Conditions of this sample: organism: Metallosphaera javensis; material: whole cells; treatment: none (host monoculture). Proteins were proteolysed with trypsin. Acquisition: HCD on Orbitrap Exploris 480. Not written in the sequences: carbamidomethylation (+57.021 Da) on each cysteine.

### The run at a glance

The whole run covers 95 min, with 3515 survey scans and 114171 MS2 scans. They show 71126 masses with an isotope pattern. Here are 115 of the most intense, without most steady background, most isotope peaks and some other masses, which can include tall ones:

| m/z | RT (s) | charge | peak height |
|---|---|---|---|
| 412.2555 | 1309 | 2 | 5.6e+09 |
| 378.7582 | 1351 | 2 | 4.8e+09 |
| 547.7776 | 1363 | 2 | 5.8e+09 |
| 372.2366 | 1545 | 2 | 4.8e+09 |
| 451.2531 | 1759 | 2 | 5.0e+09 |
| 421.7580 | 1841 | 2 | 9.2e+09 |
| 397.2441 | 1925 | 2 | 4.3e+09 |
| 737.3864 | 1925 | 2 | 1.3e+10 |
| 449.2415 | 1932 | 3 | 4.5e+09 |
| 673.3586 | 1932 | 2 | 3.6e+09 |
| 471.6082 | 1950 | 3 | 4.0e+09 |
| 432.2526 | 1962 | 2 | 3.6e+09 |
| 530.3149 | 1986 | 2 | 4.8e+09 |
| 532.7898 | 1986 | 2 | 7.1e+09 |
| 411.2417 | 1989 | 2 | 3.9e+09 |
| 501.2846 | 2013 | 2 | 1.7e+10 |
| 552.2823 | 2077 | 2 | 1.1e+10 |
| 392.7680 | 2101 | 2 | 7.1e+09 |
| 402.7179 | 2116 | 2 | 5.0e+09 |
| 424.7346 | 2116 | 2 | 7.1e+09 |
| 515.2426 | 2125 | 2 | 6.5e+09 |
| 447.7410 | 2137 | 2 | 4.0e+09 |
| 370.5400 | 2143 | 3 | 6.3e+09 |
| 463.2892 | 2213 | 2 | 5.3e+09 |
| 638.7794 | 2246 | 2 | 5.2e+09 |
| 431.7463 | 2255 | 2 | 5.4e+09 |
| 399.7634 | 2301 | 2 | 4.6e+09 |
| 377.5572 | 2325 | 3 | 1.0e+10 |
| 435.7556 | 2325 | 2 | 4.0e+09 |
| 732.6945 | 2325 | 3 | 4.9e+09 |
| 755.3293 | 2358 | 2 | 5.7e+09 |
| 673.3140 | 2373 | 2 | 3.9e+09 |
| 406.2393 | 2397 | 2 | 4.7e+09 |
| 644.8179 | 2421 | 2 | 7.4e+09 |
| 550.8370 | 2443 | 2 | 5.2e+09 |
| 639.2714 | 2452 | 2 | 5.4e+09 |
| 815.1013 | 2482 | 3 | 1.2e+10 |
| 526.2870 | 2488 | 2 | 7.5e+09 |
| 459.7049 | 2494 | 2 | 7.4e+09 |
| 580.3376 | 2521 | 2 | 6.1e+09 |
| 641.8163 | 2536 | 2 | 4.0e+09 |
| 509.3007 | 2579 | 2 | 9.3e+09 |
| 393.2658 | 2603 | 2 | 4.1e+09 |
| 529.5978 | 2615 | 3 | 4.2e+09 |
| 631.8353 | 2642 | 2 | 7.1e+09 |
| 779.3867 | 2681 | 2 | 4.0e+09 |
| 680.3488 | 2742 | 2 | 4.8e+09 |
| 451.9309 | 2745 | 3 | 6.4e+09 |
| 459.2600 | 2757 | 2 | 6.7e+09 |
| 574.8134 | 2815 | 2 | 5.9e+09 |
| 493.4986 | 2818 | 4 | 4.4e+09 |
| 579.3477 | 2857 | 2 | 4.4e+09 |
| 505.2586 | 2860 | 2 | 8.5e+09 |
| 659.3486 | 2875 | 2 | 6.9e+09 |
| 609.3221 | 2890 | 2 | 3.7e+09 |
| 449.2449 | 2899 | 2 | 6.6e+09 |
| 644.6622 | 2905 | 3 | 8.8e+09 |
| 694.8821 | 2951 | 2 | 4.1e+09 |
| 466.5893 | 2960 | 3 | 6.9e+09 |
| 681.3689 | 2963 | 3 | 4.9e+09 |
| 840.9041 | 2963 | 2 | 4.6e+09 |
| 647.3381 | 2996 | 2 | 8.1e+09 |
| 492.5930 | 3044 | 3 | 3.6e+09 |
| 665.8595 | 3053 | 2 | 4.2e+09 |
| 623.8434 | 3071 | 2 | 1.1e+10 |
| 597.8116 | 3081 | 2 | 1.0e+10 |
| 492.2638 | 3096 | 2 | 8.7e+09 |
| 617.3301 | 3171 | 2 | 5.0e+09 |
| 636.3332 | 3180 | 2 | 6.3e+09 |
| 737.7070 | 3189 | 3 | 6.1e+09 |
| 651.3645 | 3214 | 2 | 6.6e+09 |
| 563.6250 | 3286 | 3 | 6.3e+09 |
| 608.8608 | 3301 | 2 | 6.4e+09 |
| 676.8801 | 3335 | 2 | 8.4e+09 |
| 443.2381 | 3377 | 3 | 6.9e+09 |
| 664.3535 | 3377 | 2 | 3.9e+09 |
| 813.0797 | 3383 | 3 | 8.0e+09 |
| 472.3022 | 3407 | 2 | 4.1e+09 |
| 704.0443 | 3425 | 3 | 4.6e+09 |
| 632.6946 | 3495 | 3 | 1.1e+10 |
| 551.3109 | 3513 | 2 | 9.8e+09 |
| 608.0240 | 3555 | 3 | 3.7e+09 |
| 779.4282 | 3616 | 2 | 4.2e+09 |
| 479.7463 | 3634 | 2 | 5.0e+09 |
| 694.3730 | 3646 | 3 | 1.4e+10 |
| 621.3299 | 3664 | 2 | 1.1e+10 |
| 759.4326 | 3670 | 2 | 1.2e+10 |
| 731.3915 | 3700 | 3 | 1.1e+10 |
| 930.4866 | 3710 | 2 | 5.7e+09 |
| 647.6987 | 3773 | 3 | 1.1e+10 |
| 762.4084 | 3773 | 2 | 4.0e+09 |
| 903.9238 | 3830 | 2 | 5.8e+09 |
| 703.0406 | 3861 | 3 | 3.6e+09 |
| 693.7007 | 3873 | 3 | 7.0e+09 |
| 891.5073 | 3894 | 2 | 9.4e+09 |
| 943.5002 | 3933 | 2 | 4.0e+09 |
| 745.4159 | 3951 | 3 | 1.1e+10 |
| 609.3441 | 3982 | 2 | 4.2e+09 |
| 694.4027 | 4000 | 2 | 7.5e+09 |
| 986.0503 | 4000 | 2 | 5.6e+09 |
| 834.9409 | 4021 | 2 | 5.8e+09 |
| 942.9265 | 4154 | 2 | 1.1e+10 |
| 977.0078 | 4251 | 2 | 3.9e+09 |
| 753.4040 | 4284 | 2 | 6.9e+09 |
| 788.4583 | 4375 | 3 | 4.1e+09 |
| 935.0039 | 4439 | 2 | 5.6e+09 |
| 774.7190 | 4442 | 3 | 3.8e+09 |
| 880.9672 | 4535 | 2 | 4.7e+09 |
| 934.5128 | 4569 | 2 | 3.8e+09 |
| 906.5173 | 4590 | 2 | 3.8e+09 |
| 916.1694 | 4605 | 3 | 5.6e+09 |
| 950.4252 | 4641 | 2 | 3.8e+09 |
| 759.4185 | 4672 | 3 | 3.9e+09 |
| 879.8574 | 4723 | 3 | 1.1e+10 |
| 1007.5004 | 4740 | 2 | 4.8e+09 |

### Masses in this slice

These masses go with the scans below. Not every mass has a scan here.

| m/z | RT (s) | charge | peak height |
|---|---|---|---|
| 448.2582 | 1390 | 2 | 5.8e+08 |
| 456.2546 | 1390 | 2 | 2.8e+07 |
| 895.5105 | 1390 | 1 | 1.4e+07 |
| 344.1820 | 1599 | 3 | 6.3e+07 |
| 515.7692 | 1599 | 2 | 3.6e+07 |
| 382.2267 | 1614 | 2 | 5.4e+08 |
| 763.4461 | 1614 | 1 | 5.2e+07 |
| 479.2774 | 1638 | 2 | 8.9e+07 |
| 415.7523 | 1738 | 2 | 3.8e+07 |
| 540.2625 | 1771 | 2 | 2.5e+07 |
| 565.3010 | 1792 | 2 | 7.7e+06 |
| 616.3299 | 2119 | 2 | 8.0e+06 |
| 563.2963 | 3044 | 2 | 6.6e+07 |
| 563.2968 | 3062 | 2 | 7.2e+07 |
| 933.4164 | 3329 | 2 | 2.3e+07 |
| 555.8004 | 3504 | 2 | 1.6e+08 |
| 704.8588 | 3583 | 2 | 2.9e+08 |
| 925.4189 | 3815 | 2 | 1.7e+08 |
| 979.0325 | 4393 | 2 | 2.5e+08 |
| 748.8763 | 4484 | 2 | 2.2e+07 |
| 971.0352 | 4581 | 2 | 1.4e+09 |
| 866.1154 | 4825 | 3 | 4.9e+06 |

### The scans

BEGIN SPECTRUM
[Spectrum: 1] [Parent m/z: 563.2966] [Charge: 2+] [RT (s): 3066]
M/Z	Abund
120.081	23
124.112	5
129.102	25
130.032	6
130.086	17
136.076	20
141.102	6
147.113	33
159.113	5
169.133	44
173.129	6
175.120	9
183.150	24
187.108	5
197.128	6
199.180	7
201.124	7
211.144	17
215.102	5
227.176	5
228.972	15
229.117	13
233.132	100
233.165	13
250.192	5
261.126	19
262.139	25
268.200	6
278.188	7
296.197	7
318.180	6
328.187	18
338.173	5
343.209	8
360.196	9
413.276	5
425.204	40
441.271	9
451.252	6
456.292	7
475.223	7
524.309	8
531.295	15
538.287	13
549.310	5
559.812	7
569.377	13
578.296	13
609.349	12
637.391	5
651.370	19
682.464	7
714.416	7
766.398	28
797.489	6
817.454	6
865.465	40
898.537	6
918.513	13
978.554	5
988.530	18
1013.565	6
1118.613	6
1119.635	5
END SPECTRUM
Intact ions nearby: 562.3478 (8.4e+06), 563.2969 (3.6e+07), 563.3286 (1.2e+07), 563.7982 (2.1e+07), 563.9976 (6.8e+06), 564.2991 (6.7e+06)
Sequence: M(+15.99)IVDLIYDK, very strong
Peak identities: y(1)-H2O 129.10 | y(1)-NH3 130.09 | immonium Y 136.08 | y(1) 147.11 | VD-CO internal 187.11 | b(2)-CH4SO 197.13 | LI-CO internal 199.18 | VD internal 215.10 | LI internal 227.18 | a(2) 233.13 | b(2) 261.13 | y(2) 262.14 | b(3)-CH4SO 296.20 | IVD internal 328.19 | b(3) 360.20 | y(3) 425.20 | IVDL internal 441.27 | b(4) 475.22 | b(5)-CH4SO 524.31 | prec-CH4SO 2+ 531.30 | y(4) 538.29 | b(6)-CH4SO 637.39 | y(5) 651.37 | y(6) 766.40 | y(7) 865.47 | y(8) 978.55
Another precursor seems to contribute: IDTDIIIPAR [z=2] - y(1) 175.12 | b(2) 229.12 | y(3) 343.21 | y(4) 456.29 | y(5) 569.38 | y(6) 682.46 | y(7) 797.49 | y(8) 898.54 | y(9) 1013.57

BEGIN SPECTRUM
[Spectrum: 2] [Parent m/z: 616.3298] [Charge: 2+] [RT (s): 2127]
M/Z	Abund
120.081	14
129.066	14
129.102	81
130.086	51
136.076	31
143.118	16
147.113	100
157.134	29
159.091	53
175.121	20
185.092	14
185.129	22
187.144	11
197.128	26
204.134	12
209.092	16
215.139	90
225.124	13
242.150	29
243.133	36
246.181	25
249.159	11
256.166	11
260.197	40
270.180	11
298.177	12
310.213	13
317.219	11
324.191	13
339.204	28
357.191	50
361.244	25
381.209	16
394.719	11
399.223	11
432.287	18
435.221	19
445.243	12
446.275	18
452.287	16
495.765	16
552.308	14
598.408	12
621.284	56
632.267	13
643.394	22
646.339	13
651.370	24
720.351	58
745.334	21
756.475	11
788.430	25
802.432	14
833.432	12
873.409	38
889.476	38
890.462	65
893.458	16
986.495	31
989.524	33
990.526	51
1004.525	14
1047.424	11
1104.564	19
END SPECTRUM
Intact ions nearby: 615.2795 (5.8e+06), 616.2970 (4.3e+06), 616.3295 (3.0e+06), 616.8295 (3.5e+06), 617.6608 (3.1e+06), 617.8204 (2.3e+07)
Sequence: EIVGIVGESGSGK, very strong
Peak identities: y(1)-H2O 129.10 | y(1)-NH3 130.09 | y(1) 147.11 | y(2) 204.13 | a(2) 215.14 | b(2)-H2O 225.12 | b(2) 243.13 | IVG internal 270.18 | b(3)-H2O 324.19 | b(4)-H2O 381.21 | b(4) 399.22 | y(5) 435.22 | y(7) 621.28 | y(8) 720.35 | y(9) 833.43 | y(10) 890.46 | y(11) 989.52

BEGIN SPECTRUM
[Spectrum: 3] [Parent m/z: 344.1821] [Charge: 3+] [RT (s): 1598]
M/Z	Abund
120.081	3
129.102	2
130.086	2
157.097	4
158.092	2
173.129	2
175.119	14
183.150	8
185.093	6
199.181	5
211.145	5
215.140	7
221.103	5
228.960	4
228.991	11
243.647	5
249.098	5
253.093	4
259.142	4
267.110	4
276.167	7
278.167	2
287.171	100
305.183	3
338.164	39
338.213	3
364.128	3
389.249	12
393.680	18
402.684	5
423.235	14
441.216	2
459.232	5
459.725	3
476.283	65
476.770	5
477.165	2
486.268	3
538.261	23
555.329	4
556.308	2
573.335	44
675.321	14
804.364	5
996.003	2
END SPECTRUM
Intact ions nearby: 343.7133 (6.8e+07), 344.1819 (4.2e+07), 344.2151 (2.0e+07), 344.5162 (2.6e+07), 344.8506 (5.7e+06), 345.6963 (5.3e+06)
Sequence: LLEHDFTR, very strong
Peak identities: immonium F 120.08 | y(1)-NH3 158.09 | y(1) 175.12 | a(2) 199.18 | y(2)-NH3 259.14 | y(2) 276.17 | y(5) 2+ 338.16 | y(6)-H2O 2+ 393.68 | y(6) 2+ 402.68 | y(3) 423.24 | y(7) 2+ 459.23 | y(4) 538.26 | y(5) 675.32 | y(6) 804.36

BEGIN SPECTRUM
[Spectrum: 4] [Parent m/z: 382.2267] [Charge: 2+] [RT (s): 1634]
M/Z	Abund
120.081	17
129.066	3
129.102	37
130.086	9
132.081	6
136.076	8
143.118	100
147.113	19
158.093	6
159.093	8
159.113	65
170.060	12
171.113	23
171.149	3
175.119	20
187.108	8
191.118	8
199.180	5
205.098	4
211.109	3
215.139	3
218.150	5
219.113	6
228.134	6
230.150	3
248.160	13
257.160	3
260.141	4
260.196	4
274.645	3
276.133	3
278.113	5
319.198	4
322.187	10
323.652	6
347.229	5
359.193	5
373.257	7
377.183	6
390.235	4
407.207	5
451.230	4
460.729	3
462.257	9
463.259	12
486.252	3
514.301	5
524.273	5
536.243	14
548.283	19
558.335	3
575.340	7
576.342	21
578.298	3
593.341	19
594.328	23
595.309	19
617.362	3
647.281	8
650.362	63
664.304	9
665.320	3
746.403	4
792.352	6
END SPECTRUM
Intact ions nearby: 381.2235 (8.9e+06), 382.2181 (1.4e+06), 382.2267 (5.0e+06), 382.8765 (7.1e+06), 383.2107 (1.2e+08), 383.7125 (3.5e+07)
Sequence: LGGYVVR, moderate
Peak identities: immonium Y 136.08 | a(2) 143.12 | y(1)-NH3 158.09 | b(2) 171.11 | y(1) 175.12 | b(3) 228.13 | y(2)-NH3 257.16 | GGY internal 278.11 | y(3) 373.26 | GGYV internal 377.18 | y(5) 593.34 | y(6) 650.36

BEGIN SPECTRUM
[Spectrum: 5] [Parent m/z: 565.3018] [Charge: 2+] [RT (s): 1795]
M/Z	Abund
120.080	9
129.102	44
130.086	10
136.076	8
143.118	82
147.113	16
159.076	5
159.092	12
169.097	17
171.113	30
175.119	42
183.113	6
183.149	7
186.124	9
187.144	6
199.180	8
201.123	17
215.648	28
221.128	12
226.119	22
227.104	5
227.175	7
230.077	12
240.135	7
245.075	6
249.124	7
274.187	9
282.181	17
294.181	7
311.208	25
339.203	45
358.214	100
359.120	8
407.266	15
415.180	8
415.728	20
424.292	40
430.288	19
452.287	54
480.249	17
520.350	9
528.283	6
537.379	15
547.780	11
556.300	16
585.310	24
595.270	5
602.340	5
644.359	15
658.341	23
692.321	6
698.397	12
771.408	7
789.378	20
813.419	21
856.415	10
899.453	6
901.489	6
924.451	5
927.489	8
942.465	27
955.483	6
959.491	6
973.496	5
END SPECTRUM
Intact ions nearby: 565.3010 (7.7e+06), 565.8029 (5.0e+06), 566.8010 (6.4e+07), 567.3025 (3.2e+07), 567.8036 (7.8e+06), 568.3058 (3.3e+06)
Sequence: not identified

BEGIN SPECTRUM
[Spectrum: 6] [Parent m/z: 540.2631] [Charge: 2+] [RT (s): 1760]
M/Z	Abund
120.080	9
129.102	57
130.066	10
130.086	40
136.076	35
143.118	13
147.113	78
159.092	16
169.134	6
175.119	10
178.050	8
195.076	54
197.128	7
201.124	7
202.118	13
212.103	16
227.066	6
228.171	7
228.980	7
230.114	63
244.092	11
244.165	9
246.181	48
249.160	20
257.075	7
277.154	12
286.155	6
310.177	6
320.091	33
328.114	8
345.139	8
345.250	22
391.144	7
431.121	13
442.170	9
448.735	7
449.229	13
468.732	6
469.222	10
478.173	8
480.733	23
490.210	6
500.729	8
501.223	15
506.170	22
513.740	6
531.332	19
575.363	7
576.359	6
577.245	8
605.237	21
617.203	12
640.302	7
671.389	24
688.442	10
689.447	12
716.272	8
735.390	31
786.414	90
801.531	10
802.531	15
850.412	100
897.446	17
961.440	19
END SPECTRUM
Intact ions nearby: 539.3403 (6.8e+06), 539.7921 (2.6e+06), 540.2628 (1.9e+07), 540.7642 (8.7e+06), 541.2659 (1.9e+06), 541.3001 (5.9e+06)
Sequence: TQDGM(+15.99)WVVK, very strong
Peak identities: y(1)-H2O 129.10 | y(1)-NH3 130.09 | y(1) 147.11 | immonium W 159.09 | a(2) 202.12 | b(2)-H2O 212.10 | y(2)-H2O 228.17 | b(2) 230.11 | QD internal 244.09 | y(2) 246.18 | WV internal 286.16 | DGM(+15.99) internal 320.09 | b(3)-NH3 328.11 | b(3) 345.14 | y(3) 345.25 | GM(+15.99)W internal 391.14 | y(8)-H2O 2+ 480.73 | GM(+15.99)WV internal 490.21 | DGM(+15.99)W internal 506.17 | y(4) 531.33 | y(6)-CH4SO 671.39 | y(6) 735.39 | y(7)-CH4SO 786.41 | y(7) 850.41 | y(8)-NH3 961.44

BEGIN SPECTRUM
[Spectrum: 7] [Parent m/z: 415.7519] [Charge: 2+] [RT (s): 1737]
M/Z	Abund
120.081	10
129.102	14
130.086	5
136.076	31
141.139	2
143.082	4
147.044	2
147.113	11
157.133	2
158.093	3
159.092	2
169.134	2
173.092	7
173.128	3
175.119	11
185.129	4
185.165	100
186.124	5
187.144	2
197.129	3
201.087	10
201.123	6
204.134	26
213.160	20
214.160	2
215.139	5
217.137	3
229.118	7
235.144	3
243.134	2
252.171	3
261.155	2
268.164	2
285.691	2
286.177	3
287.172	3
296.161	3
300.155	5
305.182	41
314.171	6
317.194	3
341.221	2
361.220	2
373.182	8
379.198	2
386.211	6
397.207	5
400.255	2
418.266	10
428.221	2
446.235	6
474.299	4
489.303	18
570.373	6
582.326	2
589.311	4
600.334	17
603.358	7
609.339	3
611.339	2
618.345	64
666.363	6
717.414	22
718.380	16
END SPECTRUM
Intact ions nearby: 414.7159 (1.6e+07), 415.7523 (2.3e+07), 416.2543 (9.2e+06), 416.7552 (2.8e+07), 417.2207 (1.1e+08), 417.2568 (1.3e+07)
Sequence: LVEALTGK, very strong
Peak identities: y(1)-H2O 129.10 | y(1)-NH3 130.09 | y(1) 147.11 | AL-CO internal 157.13 | EA-CO internal 173.09 | AL internal 185.13 | a(2) 185.17 | y(2)-H2O 186.12 | LT-CO internal 187.14 | LT-H2O internal 197.13 | EA internal 201.09 | y(4)-NH3 2+ 201.12 | y(2) 204.13 | b(2) 213.16 | LT internal 215.14 | VE internal 229.12 | ALT-H2O internal 268.16 | ALT internal 286.18 | y(3)-H2O 287.17 | EAL-H2O internal 296.16 | VEA internal 300.16 | y(3) 305.18 | EAL internal 314.17 | y(4)-H2O 400.26 | y(4) 418.27 | y(5) 489.30 | y(6)-H2O 600.33 | y(6) 618.35 | y(7) 717.41

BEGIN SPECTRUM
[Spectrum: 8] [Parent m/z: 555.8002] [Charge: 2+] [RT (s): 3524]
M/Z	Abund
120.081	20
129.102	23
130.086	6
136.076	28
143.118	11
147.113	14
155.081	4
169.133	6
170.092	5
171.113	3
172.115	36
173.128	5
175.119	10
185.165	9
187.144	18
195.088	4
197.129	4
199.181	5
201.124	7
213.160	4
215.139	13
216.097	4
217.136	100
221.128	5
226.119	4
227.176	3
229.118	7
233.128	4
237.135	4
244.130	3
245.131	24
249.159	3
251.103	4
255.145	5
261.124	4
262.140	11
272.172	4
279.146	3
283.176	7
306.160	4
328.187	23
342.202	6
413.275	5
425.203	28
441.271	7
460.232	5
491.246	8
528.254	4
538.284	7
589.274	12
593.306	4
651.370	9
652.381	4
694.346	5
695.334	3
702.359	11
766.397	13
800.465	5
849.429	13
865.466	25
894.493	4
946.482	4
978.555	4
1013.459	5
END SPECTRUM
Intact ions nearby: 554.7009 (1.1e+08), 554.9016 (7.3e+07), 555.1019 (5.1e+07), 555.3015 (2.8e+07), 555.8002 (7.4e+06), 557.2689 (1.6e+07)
Sequence: MIVDLIYDK with an M+1 precursor, very strong
Peak identities: y(1)-H2O 129.10 | y(1)-NH3 130.09 | immonium Y 136.08 | y(1) 147.11 | IV-CO internal 185.17 | LI-CO internal 199.18 | DL-CO internal 201.12 | IV internal 213.16 | a(2) 217.14 | LI internal 227.18 | DL internal 229.12 | y(2)-H2O 244.13 | b(2) 245.13 | y(2) 262.14 | IVD internal 328.19 | DLI internal 342.20 | y(3) 425.20 | IVDL internal 441.27 | y(4) 538.28 | y(5) 651.37 | y(6) 766.40 | y(7) 865.47 | y(8) 978.56

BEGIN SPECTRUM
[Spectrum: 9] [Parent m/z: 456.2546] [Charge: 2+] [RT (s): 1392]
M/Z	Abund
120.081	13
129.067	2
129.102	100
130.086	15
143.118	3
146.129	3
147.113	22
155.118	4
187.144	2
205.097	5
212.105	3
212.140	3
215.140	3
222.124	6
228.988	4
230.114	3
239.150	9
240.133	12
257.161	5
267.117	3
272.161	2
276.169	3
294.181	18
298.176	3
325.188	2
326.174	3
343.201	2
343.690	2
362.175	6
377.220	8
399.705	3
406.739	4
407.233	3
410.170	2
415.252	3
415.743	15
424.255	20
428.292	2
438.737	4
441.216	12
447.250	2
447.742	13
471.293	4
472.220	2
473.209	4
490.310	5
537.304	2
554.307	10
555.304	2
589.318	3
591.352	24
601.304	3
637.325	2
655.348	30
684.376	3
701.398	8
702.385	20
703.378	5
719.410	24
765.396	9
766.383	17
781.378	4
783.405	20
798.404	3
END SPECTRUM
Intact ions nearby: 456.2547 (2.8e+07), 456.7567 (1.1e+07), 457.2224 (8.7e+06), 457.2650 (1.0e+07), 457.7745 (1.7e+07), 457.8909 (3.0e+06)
Sequence: KQTLM(+15.99)FK, very strong
Peak identities: immonium F 120.08 | y(1)-H2O 129.10 | y(1)-NH3 130.09 | y(1) 147.11 | b(2)-H2O 239.15 | b(2)-NH3 240.13 | b(2) 257.16 | y(2)-H2O 276.17 | y(2) 294.18 | TLM(+15.99) internal 362.18 | y(3)-CH4SO 377.22 | prec-CH4SO 2+ 424.26 | y(3) 441.22 | prec-H2O 2+ 447.25 | prec-NH3 2+ 447.74 | b(4) 471.29 | y(5)-CH4SO 591.35 | b(5)-NH3 601.30 | y(5) 655.35 | b(6)-CH4SO 701.40 | y(6)-CH4SO 719.41 | b(6) 765.40 | y(6)-NH3 766.38 | y(6) 783.41

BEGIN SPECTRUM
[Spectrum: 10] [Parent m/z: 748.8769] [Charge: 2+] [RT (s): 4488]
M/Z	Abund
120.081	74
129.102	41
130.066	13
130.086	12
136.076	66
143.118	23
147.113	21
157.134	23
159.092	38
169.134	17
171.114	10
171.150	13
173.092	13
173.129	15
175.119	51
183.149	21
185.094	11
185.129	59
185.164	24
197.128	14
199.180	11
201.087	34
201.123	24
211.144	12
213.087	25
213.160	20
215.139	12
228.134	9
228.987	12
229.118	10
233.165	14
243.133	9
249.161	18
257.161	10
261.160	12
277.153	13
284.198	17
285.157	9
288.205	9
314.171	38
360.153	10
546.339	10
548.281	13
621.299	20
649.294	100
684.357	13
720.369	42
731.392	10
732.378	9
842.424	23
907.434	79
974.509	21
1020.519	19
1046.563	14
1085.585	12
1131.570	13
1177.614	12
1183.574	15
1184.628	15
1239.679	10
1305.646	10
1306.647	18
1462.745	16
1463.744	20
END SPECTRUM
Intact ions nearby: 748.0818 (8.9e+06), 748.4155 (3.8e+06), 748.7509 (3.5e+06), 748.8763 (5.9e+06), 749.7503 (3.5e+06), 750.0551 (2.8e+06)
Sequence: AELYLPFDMELR, very strong
Peak identities: immonium F 120.08 | immonium Y 136.08 | a(2) 173.09 | y(1) 175.12 | b(2) 201.09 | y(2) 288.21 | b(3) 314.17 | PFD internal 360.15 | y(4) 548.28 | y(7) 907.43 | y(8) 1020.52 | y(9) 1183.57

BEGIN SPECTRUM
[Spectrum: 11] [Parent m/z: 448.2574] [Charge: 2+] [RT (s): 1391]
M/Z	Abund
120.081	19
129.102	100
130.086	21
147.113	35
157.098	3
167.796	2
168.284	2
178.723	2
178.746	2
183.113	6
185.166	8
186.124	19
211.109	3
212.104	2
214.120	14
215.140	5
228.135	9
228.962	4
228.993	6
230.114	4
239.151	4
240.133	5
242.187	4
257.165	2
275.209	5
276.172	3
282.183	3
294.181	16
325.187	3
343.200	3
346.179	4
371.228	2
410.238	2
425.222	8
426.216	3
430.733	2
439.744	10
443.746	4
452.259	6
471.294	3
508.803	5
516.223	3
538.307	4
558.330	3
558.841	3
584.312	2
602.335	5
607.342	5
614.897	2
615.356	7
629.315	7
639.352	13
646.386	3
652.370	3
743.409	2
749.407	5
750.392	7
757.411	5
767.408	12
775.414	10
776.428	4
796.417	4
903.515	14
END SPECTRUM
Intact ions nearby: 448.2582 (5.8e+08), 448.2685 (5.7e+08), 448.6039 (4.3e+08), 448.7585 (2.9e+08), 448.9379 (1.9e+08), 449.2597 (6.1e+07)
Relative to scan 9, the neutral mass is about 15.99 Da lighter. Shared peaks include scan 9's b(2), b(4), y(1) and y(2). Moved by the same mass: that scan's b(6) to 749.41, y(3) to 425.22, y(5) to 639.35, y(6) to 767.41.
Sequence: KQTLMFK, very strong
Peak identities: immonium F 120.08 | y(1)-H2O 129.10 | y(1)-NH3 130.09 | y(1) 147.11 | b(2)-H2O 239.15 | b(2)-NH3 240.13 | b(2) 257.17 | y(2)-H2O 276.17 | y(2) 294.18 | QTL-H2O internal 325.19 | QTL internal 343.20 | TLM internal 346.18 | y(3) 425.22 | prec-NH3 2+ 439.74 | b(4) 471.29 | y(4) 538.31 | b(5) 602.34 | y(5) 639.35 | b(6) 749.41 | y(6)-NH3 750.39 | y(6) 767.41

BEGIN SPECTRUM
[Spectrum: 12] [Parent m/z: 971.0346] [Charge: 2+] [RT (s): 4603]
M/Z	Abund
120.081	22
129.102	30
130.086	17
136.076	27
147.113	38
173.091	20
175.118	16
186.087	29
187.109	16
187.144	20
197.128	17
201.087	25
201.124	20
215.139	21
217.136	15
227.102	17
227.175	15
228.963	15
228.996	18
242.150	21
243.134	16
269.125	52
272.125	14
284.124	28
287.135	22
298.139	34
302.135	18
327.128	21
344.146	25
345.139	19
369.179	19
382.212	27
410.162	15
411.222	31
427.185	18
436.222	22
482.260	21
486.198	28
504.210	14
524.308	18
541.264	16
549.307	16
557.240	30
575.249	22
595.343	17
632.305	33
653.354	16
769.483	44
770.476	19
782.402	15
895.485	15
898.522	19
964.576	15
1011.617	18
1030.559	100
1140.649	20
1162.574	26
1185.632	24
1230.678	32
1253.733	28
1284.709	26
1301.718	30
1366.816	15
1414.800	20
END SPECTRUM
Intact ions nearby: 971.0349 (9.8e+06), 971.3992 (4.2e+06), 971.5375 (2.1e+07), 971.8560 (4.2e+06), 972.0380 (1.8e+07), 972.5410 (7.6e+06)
Sequence: EATMAAILELEPEAIIVK, very strong
Peak identities: y(1)-H2O 129.10 | y(1)-NH3 130.09 | y(1) 147.11 | a(2) 173.09 | b(2) 201.09 | b(3)-H2O 284.12 | PEA internal 298.14 | b(3) 302.14 | PEAI internal 411.22 | EPEA internal 427.19 | b(5)-H2O 486.20 | b(5) 504.21 | PEAII internal 524.31 | b(6)-H2O 557.24 | b(6) 575.25 | y(7) 769.48 | y(8) 898.52 | y(9) 1011.62 | y(10) 1140.65 | y(11) 1253.73 | y(12) 1366.82

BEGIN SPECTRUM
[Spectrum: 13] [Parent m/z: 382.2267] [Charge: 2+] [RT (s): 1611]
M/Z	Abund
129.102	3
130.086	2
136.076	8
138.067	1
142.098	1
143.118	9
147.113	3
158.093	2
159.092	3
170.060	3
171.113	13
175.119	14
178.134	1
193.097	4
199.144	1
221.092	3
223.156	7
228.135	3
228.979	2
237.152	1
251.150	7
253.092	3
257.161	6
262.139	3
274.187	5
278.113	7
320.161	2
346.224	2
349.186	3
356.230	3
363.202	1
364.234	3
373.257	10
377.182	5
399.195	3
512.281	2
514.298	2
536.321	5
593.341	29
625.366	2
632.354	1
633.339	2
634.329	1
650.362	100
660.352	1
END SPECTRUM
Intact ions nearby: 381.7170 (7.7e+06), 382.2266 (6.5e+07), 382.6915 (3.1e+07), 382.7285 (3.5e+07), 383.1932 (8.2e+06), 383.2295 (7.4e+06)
Sequence: LGGYVVR, strong
Peak identities: immonium Y 136.08 | a(2) 143.12 | y(1)-NH3 158.09 | b(2) 171.11 | y(1) 175.12 | GY-CO internal 193.10 | VV internal 199.14 | GY internal 221.09 | b(3) 228.14 | y(2)-NH3 257.16 | y(2) 274.19 | GGY internal 278.11 | GYV internal 320.16 | y(3)-NH3 356.23 | y(3) 373.26 | GGYV internal 377.18 | y(4) 536.32 | y(5) 593.34 | y(6)-NH3 633.34 | y(6) 650.36

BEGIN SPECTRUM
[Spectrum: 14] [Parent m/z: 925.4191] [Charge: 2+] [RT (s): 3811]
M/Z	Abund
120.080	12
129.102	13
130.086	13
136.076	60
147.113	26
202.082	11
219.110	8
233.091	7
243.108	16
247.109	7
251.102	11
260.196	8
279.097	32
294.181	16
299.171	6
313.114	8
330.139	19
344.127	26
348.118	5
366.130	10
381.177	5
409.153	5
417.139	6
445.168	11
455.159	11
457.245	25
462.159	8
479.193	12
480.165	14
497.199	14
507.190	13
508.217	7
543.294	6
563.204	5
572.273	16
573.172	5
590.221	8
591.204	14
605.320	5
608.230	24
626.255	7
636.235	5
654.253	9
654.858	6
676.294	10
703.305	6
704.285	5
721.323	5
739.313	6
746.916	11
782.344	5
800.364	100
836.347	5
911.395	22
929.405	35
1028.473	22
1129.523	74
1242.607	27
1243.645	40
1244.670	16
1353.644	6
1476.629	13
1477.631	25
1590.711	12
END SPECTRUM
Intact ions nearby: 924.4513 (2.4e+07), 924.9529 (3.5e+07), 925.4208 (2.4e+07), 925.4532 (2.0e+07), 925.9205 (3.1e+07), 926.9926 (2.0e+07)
Sequence: YDSNQITVEPMDYFK, very strong
Peak identities: immonium F 120.08 | y(1)-H2O 129.10 | y(1)-NH3 130.09 | immonium Y 136.08 | y(1) 147.11 | SN internal 202.08 | NQ internal 243.11 | a(2) 251.10 | b(2) 279.10 | y(2) 294.18 | SNQ internal 330.14 | PMD internal 344.13 | b(3)-H2O 348.12 | b(3) 366.13 | DSNQ internal 445.17 | y(3) 457.25 | b(4)-H2O 462.16 | PMDY internal 507.19 | y(4) 572.27 | b(5)-H2O 590.22 | b(5)-NH3 591.20 | b(5) 608.23 | y(5) 703.31 | b(6)-NH3 704.29 | y(6) 800.36 | y(7)-H2O 911.40 | y(7) 929.41 | y(8) 1028.47 | y(9) 1129.52 | y(10) 1242.61 | y(11)-NH3 1353.64

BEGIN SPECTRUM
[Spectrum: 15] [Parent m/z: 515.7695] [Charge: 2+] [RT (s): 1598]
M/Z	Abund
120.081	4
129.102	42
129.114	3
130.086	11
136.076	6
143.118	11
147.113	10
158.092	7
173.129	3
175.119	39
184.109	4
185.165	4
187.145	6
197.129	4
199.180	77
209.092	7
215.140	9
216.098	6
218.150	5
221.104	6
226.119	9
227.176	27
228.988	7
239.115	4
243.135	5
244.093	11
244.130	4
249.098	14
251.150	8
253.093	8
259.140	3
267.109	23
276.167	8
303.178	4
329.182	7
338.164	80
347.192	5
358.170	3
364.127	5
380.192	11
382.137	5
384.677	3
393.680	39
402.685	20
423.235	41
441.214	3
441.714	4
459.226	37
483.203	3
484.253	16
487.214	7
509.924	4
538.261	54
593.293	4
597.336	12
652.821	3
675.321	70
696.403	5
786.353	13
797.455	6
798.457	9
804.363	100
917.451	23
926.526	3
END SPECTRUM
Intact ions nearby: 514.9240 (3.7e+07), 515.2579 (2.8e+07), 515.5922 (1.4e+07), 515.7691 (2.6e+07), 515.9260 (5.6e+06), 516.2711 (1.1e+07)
The same neutral mass as scan 3, in a different charge state and at about the same time. Recurring here: that scan's y(2), y(3), y(4), y(5), y(5) 2+, y(6), y(6) 2+ and y(7) 2+.
Sequence: LLEHDFTR, very strong
Peak identities: immonium F 120.08 | immonium R 129.11 | y(1)-NH3 158.09 | y(1) 175.12 | a(2) 199.18 | LE-CO internal 215.14 | b(2) 227.18 | EH-CO internal 239.12 | LE internal 243.14 | EH-H2O internal 249.10 | HD internal 253.09 | y(2)-NH3 259.14 | EH internal 267.11 | y(2) 276.17 | y(5) 2+ 338.16 | EHD-H2O internal 364.13 | LEH internal 380.19 | EHD internal 382.14 | y(6)-H2O 2+ 393.68 | y(6) 2+ 402.69 | y(3) 423.24 | y(7) 2+ 459.23 | y(4) 538.26 | y(5) 675.32 | y(6)-H2O 786.35 | y(6) 804.36 | y(7) 917.45

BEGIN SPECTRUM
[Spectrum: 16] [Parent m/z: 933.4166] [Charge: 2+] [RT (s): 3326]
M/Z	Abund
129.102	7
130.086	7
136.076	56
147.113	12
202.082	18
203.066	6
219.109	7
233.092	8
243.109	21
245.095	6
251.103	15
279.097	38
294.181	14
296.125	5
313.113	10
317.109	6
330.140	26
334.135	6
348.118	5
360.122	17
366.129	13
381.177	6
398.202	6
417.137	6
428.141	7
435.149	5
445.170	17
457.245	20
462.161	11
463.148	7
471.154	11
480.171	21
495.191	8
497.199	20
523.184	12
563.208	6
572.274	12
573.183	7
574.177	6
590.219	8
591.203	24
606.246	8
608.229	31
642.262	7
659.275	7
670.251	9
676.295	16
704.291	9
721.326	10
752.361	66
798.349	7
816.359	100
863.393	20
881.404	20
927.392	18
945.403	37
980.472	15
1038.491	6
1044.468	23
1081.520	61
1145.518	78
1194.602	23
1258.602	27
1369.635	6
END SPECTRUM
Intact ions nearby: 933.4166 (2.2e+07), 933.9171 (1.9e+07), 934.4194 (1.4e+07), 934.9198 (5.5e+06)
Relative to scan 14, this peptide measures about 16.00 Da heavier. Recurring here: that scan's b(2), b(3), b(5), y(1), y(2), y(3) and y(4). Moved by the same mass: scan 14's y(6) to 816.36, y(7) to 945.40, y(8) to 1044.47, y(9) to 1145.52, y(10) to 1258.60.
Sequence: YDSNQITVEPM(+15.99)DYFK, very strong
Peak identities: y(1)-H2O 129.10 | y(1)-NH3 130.09 | immonium Y 136.08 | y(1) 147.11 | SN internal 202.08 | DS internal 203.07 | NQ internal 243.11 | PM(+15.99) internal 245.10 | a(2) 251.10 | b(2) 279.10 | y(2) 294.18 | DSN internal 317.11 | SNQ internal 330.14 | b(3)-H2O 348.12 | PM(+15.99)D internal 360.12 | b(3) 366.13 | DSNQ internal 445.17 | y(3) 457.25 | b(4)-H2O 462.16 | b(4)-NH3 463.15 | b(4) 480.17 | PM(+15.99)DY internal 523.18 | y(4) 572.27 | b(5)-H2O 590.22 | b(5)-NH3 591.20 | b(5) 608.23 | PM(+15.99)DYF internal 670.25 | b(6)-NH3 704.29 | y(6)-CH4SO 752.36 | y(6)-H2O 798.35 | y(6) 816.36 | y(7)-CH4SO 881.40 | y(7)-H2O 927.39 | y(7) 945.40 | y(8)-CH4SO 980.47 | y(8) 1044.47 | y(9)-CH4SO 1081.52 | y(9) 1145.52 | y(10)-CH4SO 1194.60 | y(10) 1258.60 | y(11)-NH3 1369.64

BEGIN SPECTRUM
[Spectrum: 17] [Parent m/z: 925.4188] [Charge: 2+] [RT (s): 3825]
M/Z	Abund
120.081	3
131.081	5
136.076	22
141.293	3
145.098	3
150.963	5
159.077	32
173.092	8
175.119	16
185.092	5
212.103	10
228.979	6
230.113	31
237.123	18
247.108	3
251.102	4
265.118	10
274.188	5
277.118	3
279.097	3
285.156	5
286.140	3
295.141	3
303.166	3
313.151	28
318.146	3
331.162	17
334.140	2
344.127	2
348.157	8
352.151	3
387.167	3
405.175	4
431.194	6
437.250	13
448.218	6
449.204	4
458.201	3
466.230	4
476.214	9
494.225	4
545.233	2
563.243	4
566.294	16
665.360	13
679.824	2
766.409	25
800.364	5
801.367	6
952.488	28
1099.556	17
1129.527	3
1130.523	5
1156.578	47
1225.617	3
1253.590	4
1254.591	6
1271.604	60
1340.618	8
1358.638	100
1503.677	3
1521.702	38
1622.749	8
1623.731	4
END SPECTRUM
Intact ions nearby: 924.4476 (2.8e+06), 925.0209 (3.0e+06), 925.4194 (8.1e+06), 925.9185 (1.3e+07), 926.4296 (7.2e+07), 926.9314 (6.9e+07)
The same precursor as scan 14 and at about the same time. Shared peaks include scan 14's b(2), y(6) and y(9).
Sequence: YDSNQITVEPMDYFK, weak
Peak identities: immonium F 120.08 | immonium Y 136.08 | a(2) 251.10 | b(2) 279.10 | y(6) 800.36 | y(9) 1129.53

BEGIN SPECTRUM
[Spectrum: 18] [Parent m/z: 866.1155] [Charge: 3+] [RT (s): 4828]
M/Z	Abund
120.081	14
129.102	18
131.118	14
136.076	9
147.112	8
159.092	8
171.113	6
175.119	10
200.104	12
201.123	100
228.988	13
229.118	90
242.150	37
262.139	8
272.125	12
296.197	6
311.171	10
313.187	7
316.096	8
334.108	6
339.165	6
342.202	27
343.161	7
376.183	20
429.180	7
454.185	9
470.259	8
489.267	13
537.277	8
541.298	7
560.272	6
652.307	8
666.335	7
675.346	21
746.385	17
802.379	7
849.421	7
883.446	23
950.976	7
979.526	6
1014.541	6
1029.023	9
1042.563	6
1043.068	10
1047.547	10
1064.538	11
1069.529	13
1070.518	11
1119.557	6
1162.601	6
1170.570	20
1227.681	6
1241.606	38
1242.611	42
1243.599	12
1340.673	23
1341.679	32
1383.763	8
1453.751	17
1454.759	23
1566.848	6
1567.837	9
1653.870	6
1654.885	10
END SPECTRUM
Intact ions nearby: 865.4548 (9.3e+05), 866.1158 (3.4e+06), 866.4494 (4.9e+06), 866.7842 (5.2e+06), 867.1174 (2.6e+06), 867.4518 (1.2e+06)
Sequence: DLLQAGVDMSLLVATWHAWINDK, very strong
Peak identities: y(1)-H2O 129.10 | y(1) 147.11 | immonium W 159.09 | VA internal 171.11 | QA internal 200.10 | a(2) 201.12 | b(2) 229.12 | LQ internal 242.15 | y(2) 262.14 | GVD internal 272.13 | LQA internal 313.19 | DMS-H2O internal 316.10 | DMS internal 334.11 | b(3) 342.20 | IND internal 343.16 | y(3) 376.18 | b(4) 470.26 | y(4) 489.27 | b(5) 541.30 | y(5) 675.35 | y(6) 746.39 | y(7) 883.45 | y(8) 1069.53 | y(20)-NH3 2+ 1119.56 | y(9) 1170.57 | y(10) 1241.61 | y(10) isotope 1242.61 | y(11) 1340.67 | y(11) isotope 1341.68 | y(12) 1453.75 | y(12) isotope 1454.76 | y(13) 1566.85 | y(14) 1653.87 | y(14) isotope 1654.89

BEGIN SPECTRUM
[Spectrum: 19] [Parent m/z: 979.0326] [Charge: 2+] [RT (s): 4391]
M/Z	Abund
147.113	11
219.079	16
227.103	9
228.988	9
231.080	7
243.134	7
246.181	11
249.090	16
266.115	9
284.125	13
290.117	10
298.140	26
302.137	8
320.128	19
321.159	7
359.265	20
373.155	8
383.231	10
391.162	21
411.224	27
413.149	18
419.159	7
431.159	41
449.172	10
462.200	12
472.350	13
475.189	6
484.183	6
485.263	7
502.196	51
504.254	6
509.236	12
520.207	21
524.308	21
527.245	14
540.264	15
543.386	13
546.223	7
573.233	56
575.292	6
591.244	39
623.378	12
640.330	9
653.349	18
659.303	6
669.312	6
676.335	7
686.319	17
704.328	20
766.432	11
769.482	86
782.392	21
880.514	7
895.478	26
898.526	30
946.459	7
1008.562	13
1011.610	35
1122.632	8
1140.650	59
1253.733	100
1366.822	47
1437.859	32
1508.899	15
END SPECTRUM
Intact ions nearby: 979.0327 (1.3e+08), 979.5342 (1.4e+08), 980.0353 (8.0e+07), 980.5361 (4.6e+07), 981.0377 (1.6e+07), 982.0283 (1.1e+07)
Compared with scan 12, this peptide measures about 16.00 Da heavier. The peaks in common include scan 12's b(3), y(1), y(7), y(8), y(9), y(10), y(11) and y(12). Shifted by that mass: that scan's b(5) to 520.21, b(6) to 591.24.
Sequence: EATM(+15.99)AAILELEPEAIIVK, very strong
Peak identities: y(1) 147.11 | M(+15.99)A internal 219.08 | EP internal 227.10 | TM(+15.99)-H2O internal 231.08 | LE internal 243.13 | y(2) 246.18 | TM(+15.99) internal 249.09 | b(3)-H2O 284.13 | M(+15.99)AA internal 290.12 | PEA internal 298.14 | b(3) 302.14 | ATM(+15.99) internal 320.13 | y(3) 359.27 | PEAI internal 411.22 | b(4)-H2O 431.16 | b(4) 449.17 | y(4) 472.35 | LELE internal 485.26 | b(5)-H2O 502.20 | b(5) 520.21 | PEAII internal 524.31 | b(6)-CH4SO 527.25 | y(5) 543.39 | b(6)-H2O 573.23 | b(6) 591.24 | PEAIIV internal 623.38 | b(7)-CH4SO 640.33 | a(7) 676.34 | b(7)-H2O 686.32 | b(7) 704.33 | y(7) 769.48 | y(8)-H2O 880.51 | y(8) 898.53 | b(9) 946.46 | y(9) 1011.61 | y(10)-H2O 1122.63 | y(10) 1140.65 | y(11) 1253.73 | y(12) 1366.82 | y(13) 1437.86 | y(14) 1508.90

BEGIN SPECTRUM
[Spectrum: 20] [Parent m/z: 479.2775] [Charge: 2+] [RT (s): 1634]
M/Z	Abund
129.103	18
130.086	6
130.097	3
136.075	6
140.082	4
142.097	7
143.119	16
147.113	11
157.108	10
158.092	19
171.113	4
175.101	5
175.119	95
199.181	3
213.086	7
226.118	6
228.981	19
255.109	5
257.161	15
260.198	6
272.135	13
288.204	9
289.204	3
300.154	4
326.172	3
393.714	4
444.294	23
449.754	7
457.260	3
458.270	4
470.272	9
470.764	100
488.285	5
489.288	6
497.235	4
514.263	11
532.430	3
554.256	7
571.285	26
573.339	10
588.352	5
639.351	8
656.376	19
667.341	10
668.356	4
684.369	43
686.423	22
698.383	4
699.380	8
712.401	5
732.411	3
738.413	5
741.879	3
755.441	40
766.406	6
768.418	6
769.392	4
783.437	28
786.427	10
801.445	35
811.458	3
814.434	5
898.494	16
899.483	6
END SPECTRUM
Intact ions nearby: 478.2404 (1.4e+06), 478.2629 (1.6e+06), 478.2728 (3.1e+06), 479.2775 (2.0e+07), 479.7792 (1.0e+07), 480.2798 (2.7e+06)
Sequence: RDLEGLVR, very strong
Peak identities: GL-CO internal 143.12 | y(1)-H2O 157.11 | y(1)-NH3 158.09 | GL internal 171.11 | y(1) 175.12 | b(2)-NH3 255.11 | y(2)-NH3 257.16 | b(2) 272.14 | LEG internal 300.15 | y(4) 444.29 | prec-H2O 2+ 470.27 | prec-NH3 2+ 470.76 | b(4)-NH3 497.24 | b(4) 514.26 | b(5)-NH3 554.26 | b(5) 571.29 | y(5) 573.34 | a(6) 656.38 | b(6)-NH3 667.34 | b(6) 684.37 | y(6) 686.42 | a(7) 755.44 | b(7)-NH3 766.41 | b(7) 783.44 | y(7) 801.45

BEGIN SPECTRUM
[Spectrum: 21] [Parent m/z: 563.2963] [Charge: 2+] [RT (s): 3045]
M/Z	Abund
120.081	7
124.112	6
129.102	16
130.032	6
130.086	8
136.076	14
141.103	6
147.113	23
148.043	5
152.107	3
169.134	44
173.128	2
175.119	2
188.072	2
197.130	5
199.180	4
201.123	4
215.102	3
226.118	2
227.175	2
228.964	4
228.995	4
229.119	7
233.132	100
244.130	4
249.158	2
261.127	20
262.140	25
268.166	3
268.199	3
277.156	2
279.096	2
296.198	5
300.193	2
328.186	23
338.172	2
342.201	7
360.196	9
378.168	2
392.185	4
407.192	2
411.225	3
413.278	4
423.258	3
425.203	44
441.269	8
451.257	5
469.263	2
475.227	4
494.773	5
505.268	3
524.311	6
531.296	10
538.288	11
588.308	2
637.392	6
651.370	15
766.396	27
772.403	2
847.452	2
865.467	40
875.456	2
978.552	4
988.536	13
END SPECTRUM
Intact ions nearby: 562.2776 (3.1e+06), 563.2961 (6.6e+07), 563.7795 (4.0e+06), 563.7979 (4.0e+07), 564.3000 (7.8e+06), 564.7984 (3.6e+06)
The same precursor as scan 1 and at about the same time. Recurring here: scan 1's y(1), y(2), y(3), y(4), y(5), y(6), y(7) and y(8).
Sequence: M(+15.99)IVDLIYDK, very strong
Peak identities: y(1)-H2O 129.10 | y(1)-NH3 130.09 | immonium Y 136.08 | y(1) 147.11 | b(2)-CH4SO 197.13 | LI-CO internal 199.18 | DL-CO internal 201.12 | VD internal 215.10 | LI internal 227.18 | DL internal 229.12 | a(2) 233.13 | y(2)-H2O 244.13 | IY-CO internal 249.16 | b(2) 261.13 | y(2) 262.14 | IY internal 277.16 | YD internal 279.10 | b(3)-CH4SO 296.20 | IVD internal 328.19 | DLI internal 342.20 | b(3) 360.20 | IYD internal 392.19 | y(3)-H2O 407.19 | b(4)-CH4SO 411.23 | y(3) 425.20 | IVDL internal 441.27 | b(4) 475.23 | DLIY internal 505.27 | b(5)-CH4SO 524.31 | prec-CH4SO 2+ 531.30 | y(4) 538.29 | b(5) 588.31 | b(6)-CH4SO 637.39 | y(5) 651.37 | y(6) 766.40 | y(7)-H2O 847.45 | y(7) 865.47 | y(8) 978.55

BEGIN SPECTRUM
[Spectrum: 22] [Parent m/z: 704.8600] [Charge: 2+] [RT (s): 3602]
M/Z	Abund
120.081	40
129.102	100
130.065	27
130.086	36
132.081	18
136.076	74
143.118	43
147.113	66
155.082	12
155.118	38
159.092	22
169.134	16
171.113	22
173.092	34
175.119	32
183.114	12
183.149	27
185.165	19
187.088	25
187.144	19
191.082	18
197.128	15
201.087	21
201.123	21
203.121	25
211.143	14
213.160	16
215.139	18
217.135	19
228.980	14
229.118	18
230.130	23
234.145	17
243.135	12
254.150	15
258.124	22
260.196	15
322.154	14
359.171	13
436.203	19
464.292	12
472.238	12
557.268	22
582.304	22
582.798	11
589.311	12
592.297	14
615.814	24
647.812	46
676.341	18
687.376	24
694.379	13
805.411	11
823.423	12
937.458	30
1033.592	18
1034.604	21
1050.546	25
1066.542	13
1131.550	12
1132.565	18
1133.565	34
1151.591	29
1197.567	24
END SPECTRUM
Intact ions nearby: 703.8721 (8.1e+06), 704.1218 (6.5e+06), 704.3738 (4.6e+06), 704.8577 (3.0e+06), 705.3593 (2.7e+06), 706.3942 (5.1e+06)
Sequence: no peptide assigned

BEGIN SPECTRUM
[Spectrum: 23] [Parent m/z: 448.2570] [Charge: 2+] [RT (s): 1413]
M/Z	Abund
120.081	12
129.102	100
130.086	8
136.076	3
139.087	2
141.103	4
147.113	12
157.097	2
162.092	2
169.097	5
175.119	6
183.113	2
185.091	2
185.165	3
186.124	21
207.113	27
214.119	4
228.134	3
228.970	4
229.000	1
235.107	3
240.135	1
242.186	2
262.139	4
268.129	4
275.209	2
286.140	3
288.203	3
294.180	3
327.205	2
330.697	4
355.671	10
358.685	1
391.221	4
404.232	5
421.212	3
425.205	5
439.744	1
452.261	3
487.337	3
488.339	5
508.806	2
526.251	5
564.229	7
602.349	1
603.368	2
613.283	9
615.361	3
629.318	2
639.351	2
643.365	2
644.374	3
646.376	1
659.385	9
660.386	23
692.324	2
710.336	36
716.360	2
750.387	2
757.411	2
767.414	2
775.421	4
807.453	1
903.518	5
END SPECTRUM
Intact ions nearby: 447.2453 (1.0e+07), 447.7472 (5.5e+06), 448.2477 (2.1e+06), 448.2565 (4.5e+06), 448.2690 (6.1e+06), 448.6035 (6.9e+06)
The same precursor as scan 11 and at about the same time. Recurring here: that scan's y(1), y(2), y(5) and y(6).
Sequence: KQTLMFK, strong
Peak identities: immonium F 120.08 | y(1)-H2O 129.10 | y(1)-NH3 130.09 | y(1) 147.11 | b(2)-NH3 240.14 | y(2) 294.18 | prec-NH3 2+ 439.74 | y(5) 639.35 | y(6)-NH3 750.39 | y(6) 767.41

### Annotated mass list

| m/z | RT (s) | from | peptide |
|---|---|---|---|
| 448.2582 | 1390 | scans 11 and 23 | KQTLMFK |
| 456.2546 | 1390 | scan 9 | KQTLM(+15.99)FK |
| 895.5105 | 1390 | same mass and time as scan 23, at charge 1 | KQTLMFK |
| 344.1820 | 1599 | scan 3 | LLEHDFTR |
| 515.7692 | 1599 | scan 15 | LLEHDFTR |
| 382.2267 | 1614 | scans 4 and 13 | LGGYVVR |
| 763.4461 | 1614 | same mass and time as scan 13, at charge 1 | LGGYVVR |
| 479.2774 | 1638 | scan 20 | RDLEGLVR |
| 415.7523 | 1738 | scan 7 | LVEALTGK |
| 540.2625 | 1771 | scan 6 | TQDGM(+15.99)WVVK |
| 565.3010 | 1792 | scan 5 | no label |
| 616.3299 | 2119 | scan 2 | EIVGIVGESGSGK |
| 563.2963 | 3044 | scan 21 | M(+15.99)IVDLIYDK |
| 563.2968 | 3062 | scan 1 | M(+15.99)IVDLIYDK |
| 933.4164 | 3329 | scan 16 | YDSNQITVEPM(+15.99)DYFK |
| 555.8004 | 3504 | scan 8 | MIVDLIYDK with an M+1 precursor |
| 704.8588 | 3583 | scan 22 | no label |
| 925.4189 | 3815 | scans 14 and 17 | YDSNQITVEPMDYFK |
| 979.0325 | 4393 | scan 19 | EATM(+15.99)AAILELEPEAIIVK |
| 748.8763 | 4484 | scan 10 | AELYLPFDMELR |
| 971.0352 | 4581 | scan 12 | EATMAAILELEPEAIIVK |
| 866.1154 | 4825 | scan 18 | DLLQAGVDMSLLVATWHAWINDK |